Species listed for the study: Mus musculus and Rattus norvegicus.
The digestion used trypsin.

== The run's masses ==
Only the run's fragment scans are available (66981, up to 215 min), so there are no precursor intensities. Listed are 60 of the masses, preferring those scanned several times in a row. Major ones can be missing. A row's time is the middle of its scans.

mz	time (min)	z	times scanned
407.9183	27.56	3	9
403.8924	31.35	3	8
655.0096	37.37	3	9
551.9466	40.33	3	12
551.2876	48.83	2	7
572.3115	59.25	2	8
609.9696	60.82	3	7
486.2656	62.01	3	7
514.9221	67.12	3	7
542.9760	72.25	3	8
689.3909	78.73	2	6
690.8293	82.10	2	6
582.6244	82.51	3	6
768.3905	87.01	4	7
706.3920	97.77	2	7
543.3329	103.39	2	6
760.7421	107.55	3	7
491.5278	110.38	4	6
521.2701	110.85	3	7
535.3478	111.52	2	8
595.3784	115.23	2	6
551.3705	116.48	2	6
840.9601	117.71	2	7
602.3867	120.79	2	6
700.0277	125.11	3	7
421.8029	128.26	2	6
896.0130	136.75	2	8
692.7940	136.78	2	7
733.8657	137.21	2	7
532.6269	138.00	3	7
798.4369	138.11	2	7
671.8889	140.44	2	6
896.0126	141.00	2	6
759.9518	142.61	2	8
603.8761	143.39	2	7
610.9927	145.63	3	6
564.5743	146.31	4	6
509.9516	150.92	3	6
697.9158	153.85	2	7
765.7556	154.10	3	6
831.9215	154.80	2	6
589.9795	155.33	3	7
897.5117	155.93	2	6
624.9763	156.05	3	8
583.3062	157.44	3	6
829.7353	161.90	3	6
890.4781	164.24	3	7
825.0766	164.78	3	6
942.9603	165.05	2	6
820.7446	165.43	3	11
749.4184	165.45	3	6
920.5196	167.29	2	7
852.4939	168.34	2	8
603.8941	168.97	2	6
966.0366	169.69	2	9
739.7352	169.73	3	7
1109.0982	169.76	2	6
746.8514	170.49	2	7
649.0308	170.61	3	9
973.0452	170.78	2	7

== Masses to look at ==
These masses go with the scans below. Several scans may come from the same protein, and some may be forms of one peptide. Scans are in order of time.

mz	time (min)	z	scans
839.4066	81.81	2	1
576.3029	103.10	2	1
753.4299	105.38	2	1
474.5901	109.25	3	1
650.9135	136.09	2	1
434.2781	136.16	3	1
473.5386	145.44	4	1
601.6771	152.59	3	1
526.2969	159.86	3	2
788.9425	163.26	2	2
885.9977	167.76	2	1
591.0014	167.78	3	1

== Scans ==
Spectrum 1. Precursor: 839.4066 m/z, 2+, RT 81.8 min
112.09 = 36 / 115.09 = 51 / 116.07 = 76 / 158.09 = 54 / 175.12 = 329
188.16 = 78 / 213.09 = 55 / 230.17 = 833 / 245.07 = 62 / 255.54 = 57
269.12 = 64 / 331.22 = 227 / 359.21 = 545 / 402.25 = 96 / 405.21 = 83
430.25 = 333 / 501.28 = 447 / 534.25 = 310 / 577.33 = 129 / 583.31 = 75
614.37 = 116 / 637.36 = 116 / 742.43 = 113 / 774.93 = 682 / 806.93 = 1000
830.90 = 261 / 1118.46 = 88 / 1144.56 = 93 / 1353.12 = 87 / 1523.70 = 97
Interpreted peaks:
175.12  y1 +R
405.21  y3 +TE
534.25  y4 +E
359.21  b1 +[+229.1629]-E
430.25  b2 +A
501.28  b3 +A
614.37  b4 +L
742.43  b5 +Q
1144.56  b9
158.09  y1-NH3
331.22  a1
402.25  a2
830.90  prec-NH3(2+)
245.07  ED internal
112.09  imm. R-NH3
230.17  cleaved tag
Peptide call: [+229.1629]-EAALQGTEDETER 0.99

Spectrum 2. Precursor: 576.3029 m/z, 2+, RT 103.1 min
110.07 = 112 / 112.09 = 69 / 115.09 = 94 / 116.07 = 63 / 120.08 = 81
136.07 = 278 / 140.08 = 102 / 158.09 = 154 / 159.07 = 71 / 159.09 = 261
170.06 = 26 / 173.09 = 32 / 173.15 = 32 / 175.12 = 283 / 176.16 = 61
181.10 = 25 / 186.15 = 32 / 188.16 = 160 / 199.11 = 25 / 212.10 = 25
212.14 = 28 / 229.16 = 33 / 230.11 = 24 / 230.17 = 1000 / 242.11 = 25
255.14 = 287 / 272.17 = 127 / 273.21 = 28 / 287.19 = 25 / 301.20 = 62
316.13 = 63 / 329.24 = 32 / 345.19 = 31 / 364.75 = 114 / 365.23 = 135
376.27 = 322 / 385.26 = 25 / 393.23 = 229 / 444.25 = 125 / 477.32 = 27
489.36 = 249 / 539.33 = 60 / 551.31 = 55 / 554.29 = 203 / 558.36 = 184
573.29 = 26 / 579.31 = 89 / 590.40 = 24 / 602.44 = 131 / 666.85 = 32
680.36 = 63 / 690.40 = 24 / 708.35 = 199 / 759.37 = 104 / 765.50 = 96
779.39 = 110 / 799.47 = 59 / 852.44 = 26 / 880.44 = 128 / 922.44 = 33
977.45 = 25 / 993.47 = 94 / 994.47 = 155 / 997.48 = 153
Interpreted peaks:
175.12  y1 +R
272.17  y2 +P
444.25  y4 +AT
573.29  y5 +E
759.37  y6 +W
393.23  b1 +[+229.1629]-Y
579.31  b2 +W
708.35  b3 +E
779.39  b4 +A
880.44  b5 +T
158.09  y1-NH3
255.14  y2-NH3
365.23  a1
551.31  a2
680.36  a3
852.44  a5
112.09  imm. R-NH3
136.07  imm. Y
159.09  imm. W
230.17  cleaved tag
Peptide call: [+229.1629]-YWEATPR 0.99

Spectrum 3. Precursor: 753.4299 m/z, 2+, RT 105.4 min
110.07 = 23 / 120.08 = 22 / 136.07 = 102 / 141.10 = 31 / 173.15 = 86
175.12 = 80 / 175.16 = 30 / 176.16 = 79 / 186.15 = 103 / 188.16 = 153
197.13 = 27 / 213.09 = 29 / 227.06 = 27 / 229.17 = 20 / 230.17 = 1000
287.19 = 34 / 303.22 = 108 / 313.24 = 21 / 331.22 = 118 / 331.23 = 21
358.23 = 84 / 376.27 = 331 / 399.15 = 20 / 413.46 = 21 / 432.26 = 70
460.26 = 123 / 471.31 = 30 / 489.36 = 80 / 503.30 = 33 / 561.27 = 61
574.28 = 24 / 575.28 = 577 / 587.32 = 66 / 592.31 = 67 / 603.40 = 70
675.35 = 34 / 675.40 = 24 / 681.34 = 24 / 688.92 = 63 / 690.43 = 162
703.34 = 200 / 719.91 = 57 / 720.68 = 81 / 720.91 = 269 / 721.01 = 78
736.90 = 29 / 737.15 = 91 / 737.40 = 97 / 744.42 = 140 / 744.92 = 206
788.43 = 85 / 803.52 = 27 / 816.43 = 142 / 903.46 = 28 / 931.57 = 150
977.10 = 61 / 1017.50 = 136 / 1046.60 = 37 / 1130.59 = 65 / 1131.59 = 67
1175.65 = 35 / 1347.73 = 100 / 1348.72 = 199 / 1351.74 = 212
Interpreted peaks:
376.27  y1 +K[+229.1629]
690.43  y4 +LSN
803.52  y5 +L
1046.60  y7 +QD
1175.65  y8 +E
331.22  b1 +[+229.1629]-T
460.26  b2 +E
703.34  b4 +QD
816.43  b5 +L
1130.59  b8 +LSN
303.22  a1
432.26  a2
675.35  a4
788.43  a5
744.42  prec-H2O(2+)
744.92  prec-NH3(2+)
230.17  cleaved tag
1131.59  b8 13C
Peptide call: [+229.1629]-TEQDLLSNK[+229.1629] 0.55; or [+229.1629]-TEDQLLSNK[+229.1629] 0.25; or [+229.1629]-TEQDLSLNK[+229.1629] 0.15
The peaks leave doubt about the order of one residue pair.

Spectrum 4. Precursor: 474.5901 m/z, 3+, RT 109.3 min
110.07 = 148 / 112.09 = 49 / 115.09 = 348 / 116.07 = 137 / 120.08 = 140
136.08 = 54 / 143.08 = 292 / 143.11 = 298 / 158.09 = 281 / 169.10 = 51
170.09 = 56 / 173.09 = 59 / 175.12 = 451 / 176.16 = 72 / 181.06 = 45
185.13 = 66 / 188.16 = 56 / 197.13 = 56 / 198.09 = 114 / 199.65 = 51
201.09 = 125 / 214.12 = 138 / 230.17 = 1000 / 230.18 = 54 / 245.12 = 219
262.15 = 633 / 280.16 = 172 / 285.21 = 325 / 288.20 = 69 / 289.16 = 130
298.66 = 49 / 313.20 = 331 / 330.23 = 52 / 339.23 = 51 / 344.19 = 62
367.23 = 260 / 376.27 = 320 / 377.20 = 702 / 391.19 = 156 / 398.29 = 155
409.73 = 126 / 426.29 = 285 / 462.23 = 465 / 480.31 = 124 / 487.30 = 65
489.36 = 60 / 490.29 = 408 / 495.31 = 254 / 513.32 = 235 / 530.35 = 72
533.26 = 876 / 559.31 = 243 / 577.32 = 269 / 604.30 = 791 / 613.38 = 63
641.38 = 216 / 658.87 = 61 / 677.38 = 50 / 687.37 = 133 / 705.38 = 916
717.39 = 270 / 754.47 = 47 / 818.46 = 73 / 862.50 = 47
Interpreted peaks:
175.12  y1 +R
262.15  y2 +S
391.19  y3 +E
462.23  y4 +A
533.26  y5 +A
604.30  y6 +A
717.39  y7 +L
377.20  b1 +[+229.1629]-M[+15.9949]
490.29  b2 +L
577.32  b3 +S
705.38  b4 +Q
818.46  b5 +L
158.09  y1-NH3
245.12  y2-NH3
426.29  b2-CH4SO
513.32  b3-CH4SO
559.31  b3-H2O
641.38  b4-CH4SO
687.37  b4-H2O
754.47  b5-CH4SO
677.38  a4
115.09  AA-CO internal
143.08  AA internal
173.09  AE-CO internal
185.13  LA internal
201.09  AE internal
214.12  AAA internal
112.09  imm. R-NH3
230.17  cleaved tag
Peptide call: [+229.1629]-M[+15.9949]LSQLAAAESR 0.99

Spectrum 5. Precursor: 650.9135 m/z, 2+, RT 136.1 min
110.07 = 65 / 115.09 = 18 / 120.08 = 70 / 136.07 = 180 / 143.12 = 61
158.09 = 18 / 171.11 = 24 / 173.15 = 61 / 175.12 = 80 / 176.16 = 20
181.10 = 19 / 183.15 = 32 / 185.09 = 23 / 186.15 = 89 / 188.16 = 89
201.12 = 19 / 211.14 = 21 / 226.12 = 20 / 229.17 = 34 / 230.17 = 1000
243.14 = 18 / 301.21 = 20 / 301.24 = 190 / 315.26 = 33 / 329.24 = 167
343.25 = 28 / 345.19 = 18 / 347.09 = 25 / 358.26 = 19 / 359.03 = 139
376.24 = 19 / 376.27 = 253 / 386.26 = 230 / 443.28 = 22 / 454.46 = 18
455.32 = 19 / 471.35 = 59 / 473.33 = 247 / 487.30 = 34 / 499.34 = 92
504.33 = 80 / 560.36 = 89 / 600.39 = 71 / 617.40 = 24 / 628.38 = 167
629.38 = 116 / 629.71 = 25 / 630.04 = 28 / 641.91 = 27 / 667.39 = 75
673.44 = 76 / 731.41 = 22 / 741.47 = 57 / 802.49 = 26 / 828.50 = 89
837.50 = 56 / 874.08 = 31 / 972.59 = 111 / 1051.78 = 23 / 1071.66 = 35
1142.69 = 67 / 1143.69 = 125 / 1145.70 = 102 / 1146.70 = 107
Interpreted peaks:
376.27  y1 +K[+229.1629]
473.33  y2 +P
560.36  y3 +S
673.44  y4 +L
802.49  y5 +E
972.59  y7 +GL
329.24  b1 +[+229.1629]-V
386.26  b2 +G
499.34  b3 +L
628.38  b4 +E
741.47  b5 +L
828.50  b6 +S
455.32  y2-H2O
301.24  a1
358.26  a2
471.35  a3
600.39  a4
641.91  prec-H2O(2+)
230.17  cleaved tag
Peptide call: [+229.1629]-VGLELSPK[+229.1629] 0.99

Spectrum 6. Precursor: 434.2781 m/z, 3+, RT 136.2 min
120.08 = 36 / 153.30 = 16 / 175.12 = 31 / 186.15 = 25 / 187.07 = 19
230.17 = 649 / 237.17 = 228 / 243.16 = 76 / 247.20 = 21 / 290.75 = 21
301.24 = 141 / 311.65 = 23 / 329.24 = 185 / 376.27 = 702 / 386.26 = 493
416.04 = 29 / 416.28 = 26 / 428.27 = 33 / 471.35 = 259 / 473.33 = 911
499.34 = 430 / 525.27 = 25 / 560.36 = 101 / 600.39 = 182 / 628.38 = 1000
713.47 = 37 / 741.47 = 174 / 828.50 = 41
Same neutral mass as scan 5, in a different charge state and at about the same time. Recurring here: that scan's b2, b3, b4, b5, b6, y1, y2 and y3.
Interpreted peaks:
376.27  y1 +K[+229.1629]
473.33  y2 +P
237.17  y2(2+)
560.36  y3 +S
329.24  b1 +[+229.1629]-V
386.26  b2 +G
499.34  b3 +L
628.38  b4 +E
741.47  b5 +L
828.50  b6 +S
301.24  a1
471.35  a3
600.39  a4
713.47  a5
428.27  prec-H2O(3+)
230.17  cleaved tag
Peptide call: [+229.1629]-VGLELSPK[+229.1629] 0.99

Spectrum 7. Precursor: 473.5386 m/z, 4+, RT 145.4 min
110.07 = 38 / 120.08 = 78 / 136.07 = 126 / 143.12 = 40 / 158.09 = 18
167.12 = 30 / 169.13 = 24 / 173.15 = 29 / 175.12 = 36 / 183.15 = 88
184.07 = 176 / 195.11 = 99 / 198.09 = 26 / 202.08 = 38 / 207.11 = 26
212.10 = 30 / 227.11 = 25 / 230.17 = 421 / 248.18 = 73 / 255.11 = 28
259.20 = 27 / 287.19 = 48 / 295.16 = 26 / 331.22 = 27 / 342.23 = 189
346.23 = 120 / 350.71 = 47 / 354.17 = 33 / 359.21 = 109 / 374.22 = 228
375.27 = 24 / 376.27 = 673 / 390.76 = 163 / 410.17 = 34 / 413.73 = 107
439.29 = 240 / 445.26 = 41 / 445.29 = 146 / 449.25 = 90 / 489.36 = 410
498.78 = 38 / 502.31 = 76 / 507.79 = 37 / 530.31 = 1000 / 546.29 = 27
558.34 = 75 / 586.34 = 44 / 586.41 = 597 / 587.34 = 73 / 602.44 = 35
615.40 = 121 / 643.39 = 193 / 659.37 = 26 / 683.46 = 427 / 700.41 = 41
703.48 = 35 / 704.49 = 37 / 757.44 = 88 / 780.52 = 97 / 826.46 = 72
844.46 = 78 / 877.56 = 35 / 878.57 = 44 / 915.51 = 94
Interpreted peaks:
376.27  y1 +K[+229.1629]
489.36  y2 +I
586.41  y3 +P
683.46  y4 +P
342.23  y4(2+)
780.52  y5 +P
390.76  y5(2+)
877.56  y6 +P
439.29  y6(2+)
287.19  b1 +[+229.1629]-G
374.22  b2 +S
530.31  b4 +VG
643.39  b5 +I
700.41  b6 +G
757.44  b7 +G
844.46  b8 +S
915.51  b9 +A
826.46  b8-H2O
259.20  a1
346.23  a2
445.29  a3
502.31  a4
615.40  a5
167.12  PP-CO internal
184.07  GGS-H2O internal
195.11  PP internal
202.08  GGS internal
230.17  cleaved tag
Peptide call: [+229.1629]-GSVGIGGSAVPPPPIK[+229.1629] 0.99

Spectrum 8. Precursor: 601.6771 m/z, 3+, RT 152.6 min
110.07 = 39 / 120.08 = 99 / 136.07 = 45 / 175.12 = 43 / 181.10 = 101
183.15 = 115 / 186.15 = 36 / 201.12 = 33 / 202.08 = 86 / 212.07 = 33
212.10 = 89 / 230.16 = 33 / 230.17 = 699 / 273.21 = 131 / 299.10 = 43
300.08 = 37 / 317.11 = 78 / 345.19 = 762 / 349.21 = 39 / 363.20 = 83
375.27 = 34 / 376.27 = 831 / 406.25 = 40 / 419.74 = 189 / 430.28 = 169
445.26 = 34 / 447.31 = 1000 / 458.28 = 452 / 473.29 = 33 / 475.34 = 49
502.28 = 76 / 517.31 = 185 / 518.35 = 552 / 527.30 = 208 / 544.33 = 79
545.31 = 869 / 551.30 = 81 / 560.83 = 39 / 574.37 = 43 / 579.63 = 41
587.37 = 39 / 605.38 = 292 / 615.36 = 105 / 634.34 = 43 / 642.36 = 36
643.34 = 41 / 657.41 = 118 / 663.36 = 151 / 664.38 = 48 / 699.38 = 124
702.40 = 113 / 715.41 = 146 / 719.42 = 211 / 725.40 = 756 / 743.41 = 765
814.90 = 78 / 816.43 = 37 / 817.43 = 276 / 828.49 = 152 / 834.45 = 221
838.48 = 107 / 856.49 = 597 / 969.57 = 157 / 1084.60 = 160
Interpreted peaks:
376.27  y1 +K[+229.1629]
447.31  y2 +A
518.35  y3 +A
605.38  y4 +S
719.42  y5 +N
834.45  y6 +D
345.19  b1 +[+229.1629]-D
458.28  b2 +L
545.31  b3 +S
642.36  b4 +P
743.41  b5 +T
856.49  b6 +L
969.57  b7 +L
1084.60  b8 +D
587.37  y4-H2O
702.40  y5-NH3
816.43  y6-H2O
527.30  b3-H2O
725.40  b5-H2O
838.48  b6-H2O
430.28  a2
517.31  a3
715.41  a5
828.49  a6
201.12  LS internal
202.08  NS internal
299.10  DNS-H2O internal
317.11  DNS internal
230.17  cleaved tag
Peptide call: [+229.1629]-DLSPTLLDNSAAK[+229.1629] 0.99

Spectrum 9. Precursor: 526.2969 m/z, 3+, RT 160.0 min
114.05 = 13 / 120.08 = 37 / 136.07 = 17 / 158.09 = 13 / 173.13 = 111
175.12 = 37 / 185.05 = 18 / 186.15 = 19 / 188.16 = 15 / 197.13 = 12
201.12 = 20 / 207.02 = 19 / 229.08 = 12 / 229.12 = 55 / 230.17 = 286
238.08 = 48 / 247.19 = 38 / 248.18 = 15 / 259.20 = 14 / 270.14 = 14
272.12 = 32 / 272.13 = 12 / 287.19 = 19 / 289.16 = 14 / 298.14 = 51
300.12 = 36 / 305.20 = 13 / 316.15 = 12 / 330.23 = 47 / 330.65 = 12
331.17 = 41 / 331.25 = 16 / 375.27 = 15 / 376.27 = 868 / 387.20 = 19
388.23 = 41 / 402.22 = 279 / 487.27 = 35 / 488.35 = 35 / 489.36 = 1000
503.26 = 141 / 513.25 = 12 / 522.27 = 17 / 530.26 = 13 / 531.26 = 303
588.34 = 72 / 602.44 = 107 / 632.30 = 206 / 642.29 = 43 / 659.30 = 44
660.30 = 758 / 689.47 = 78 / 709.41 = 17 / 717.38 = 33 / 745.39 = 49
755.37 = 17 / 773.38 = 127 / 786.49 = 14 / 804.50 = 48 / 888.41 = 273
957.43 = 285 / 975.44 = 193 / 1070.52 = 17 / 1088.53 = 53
Interpreted peaks:
376.27  y1 +K[+229.1629]
489.36  y2 +I
602.44  y3 +L
689.47  y4 +S
804.50  y5 +D
287.19  b1 +[+229.1629]-G
402.22  b2 +D
531.26  b3 +E
660.30  b4 +E
773.38  b5 +L
888.41  b6 +D
975.44  b7 +S
1088.53  b8 +L
786.49  y5-H2O
513.25  b3-H2O
642.29  b4-H2O
755.37  b5-H2O
957.43  b7-H2O
1070.52  b8-H2O
259.20  a1
503.26  a3
632.30  a4
745.39  a5
173.13  SL-CO internal
201.12  SL internal
229.12  LD internal
230.17  cleaved tag
Peptide call: [+229.1629]-GDEELDSLIK[+229.1629] 0.99

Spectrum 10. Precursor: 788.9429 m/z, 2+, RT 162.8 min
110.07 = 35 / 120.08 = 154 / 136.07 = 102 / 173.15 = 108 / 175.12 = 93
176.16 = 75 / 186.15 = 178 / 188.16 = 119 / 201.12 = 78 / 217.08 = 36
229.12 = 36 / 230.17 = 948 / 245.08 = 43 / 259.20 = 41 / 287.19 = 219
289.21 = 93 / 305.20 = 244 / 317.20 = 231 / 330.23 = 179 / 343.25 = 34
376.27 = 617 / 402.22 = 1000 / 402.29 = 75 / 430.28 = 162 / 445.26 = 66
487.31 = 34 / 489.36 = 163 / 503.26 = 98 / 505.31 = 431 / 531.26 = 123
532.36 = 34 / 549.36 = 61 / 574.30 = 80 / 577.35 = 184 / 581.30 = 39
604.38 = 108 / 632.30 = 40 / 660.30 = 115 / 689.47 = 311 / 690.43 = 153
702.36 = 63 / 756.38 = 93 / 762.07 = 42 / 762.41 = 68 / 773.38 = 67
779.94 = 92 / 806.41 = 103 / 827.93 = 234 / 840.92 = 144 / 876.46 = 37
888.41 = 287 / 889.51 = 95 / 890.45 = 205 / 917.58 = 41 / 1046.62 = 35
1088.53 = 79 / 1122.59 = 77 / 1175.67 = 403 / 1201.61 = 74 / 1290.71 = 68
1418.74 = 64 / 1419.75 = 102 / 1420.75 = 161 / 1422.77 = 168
The same neutral mass as scan 9, at another charge, but 3 min later. The peaks in common include that scan's b3, b4, b5, b6, b8, y1, y2 and y4.
Interpreted peaks:
376.27  y1 +K[+229.1629]
489.36  y2 +I
689.47  y4 +SL
917.58  y6 +LD
1046.62  y7 +E
1175.67  y8 +E
287.19  b1 +[+229.1629]-G
402.22  b2 +D
531.26  b3 +E
660.30  b4 +E
773.38  b5 +L
888.41  b6 +D
1088.53  b8 +SL
1201.61  b9 +I
259.20  a1
503.26  a3
632.30  a4
779.94  prec-H2O(2+)
230.17  cleaved tag
Peptide call: [+229.1629]-GDEELDSLIK[+229.1629] 0.99

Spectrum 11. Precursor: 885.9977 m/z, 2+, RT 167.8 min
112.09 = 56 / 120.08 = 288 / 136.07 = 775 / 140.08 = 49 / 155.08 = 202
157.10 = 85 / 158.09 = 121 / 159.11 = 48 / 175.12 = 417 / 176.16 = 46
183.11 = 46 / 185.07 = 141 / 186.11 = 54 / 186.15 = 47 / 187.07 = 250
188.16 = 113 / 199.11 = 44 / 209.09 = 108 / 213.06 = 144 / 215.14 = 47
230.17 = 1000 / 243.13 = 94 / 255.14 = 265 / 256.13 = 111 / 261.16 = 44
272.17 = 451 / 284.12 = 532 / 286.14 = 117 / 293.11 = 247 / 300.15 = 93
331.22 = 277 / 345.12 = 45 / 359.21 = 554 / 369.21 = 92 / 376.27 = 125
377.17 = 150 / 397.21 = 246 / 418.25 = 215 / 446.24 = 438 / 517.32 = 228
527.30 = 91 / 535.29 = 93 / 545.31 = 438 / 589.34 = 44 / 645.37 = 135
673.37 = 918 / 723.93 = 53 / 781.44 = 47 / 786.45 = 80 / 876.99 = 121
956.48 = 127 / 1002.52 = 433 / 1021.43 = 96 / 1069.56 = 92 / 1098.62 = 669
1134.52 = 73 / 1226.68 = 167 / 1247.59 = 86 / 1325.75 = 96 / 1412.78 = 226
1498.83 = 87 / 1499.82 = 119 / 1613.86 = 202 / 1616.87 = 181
Interpreted peaks:
175.12  y1 +R
272.17  y2 +P
589.34  y5 +FAV
1098.62  y10
1226.68  y11 +Q
1325.75  y12 +V
1412.78  y13 +S
359.21  b1 +[+229.1629]-E
446.24  b2 +S
545.31  b3 +V
673.37  b4 +Q
956.48  b7 +PGE
1069.56  b8 +L
1499.82  b12
158.09  y1-NH3
255.14  y2-NH3
527.30  b3-H2O
331.22  a1
418.25  a2
517.32  a3
645.37  a4
876.99  prec-H2O(2+)
155.08  PG internal
187.07  GE internal
215.14  EL-CO internal
243.13  EL internal
261.16  LF internal
284.12  PGE internal
300.15  GEL internal
397.21  PGEL internal
112.09  imm. R-NH3
120.08  imm. F
230.17  cleaved tag
Peptide call: [+229.1629]-ESVQPGELLFAVPR 0.99

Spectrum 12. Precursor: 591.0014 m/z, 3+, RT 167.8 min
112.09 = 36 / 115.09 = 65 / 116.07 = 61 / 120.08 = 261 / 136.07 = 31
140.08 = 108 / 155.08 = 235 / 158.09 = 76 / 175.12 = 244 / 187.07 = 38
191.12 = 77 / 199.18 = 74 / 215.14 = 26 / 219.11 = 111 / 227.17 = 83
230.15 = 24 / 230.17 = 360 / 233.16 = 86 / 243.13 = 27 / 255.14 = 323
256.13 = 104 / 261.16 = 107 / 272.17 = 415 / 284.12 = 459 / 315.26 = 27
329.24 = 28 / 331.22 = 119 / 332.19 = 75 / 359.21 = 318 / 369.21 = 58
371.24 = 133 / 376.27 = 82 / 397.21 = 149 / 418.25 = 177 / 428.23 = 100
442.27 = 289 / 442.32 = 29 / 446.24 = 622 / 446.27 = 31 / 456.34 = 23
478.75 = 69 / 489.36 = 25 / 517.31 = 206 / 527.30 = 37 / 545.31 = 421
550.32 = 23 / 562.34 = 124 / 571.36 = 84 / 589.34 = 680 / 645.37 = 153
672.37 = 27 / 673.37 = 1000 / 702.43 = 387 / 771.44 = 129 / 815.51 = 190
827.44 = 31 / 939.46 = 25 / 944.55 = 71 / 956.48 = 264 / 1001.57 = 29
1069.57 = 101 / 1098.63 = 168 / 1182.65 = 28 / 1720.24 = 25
Same neutral mass as scan 11, in a different charge state and at about the same time. Shared peaks include that scan's b3, b4, b7, b8, y1, y2, y5 and y10.
Interpreted peaks:
175.12  y1 +R
272.17  y2 +P
371.24  y3 +V
442.27  y4 +A
589.34  y5 +F
702.43  y6 +L
815.51  y7 +L
944.55  y8 +E
1001.57  y9 +G
1098.63  y10 +P
359.21  b1 +[+229.1629]-E
446.24  b2 +S
545.31  b3 +V
673.37  b4 +Q
827.44  b6 +PG
956.48  b7 +E
1069.57  b8 +L
1182.65  b9 +L
158.09  y1-NH3
255.14  y2-NH3
428.23  b2-H2O
527.30  b3-H2O
939.46  b7-NH3
331.22  a1
418.25  a2
517.31  a3
645.37  a4
155.08  PG internal
187.07  GE internal
191.12  FA-CO internal
199.18  LL-CO internal
215.14  EL-CO internal
219.11  FA internal
227.17  LL internal
233.16  LF-CO internal
243.13  EL internal
261.16  LF internal
284.12  PGE internal
332.19  LFA internal
397.21  PGEL internal
112.09  imm. R-NH3
120.08  imm. F
230.17  cleaved tag
Peptide call: [+229.1629]-ESVQPGELLFAVPR 0.99

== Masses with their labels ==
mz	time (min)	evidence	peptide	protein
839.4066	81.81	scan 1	[+229.1629]-EAALQGTEDETER	Setd6
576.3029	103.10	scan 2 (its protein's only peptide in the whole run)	[+229.1629]-YWEATPR	Nrm (rests on one peptide)
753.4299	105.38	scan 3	[+229.1629]-TEQDLLSNK[+229.1629] (uncertain)	Setd6, if the peptide is right
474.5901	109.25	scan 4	[+229.1629]-M[+15.9949]LSQLAAAESR	Cttnbp2nl
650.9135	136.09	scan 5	[+229.1629]-VGLELSPK[+229.1629]	Setd6
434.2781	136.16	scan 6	[+229.1629]-VGLELSPK[+229.1629]	Setd6
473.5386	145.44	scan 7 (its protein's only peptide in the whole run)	[+229.1629]-GSVGIGGSAVPPPPIK[+229.1629]	Ythdf3 (rests on one peptide)
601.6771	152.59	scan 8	[+229.1629]-DLSPTLLDNSAAK[+229.1629]	Cttnbp2nl
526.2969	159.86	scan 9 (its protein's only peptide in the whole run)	[+229.1629]-GDEELDSLIK[+229.1629]	H2az1 (or a close relative) (rests on one peptide)
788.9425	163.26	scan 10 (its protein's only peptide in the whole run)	[+229.1629]-GDEELDSLIK[+229.1629]	H2az1 (or a close relative) (rests on one peptide)
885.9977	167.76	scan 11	[+229.1629]-ESVQPGELLFAVPR	Setd6
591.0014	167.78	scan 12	[+229.1629]-ESVQPGELLFAVPR	Setd6

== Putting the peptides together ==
- Scans 1, 5, 6, 11 and 12: 3 peptides of N-lysine methyltransferase SETD6 (Setd6, D3ZSK5, Rattus norvegicus). These scans cover residues 57-64, 82-95 and 321-333 of its 474 residues. Scan 3 may belong here too.
- Scans 4 and 8: 2 peptides of CTTNBP2 N-terminal-like protein (Cttnbp2nl, Q99LJ0, Mus musculus). These scans cover residues 97-107 and 486-498 of its 638 residues.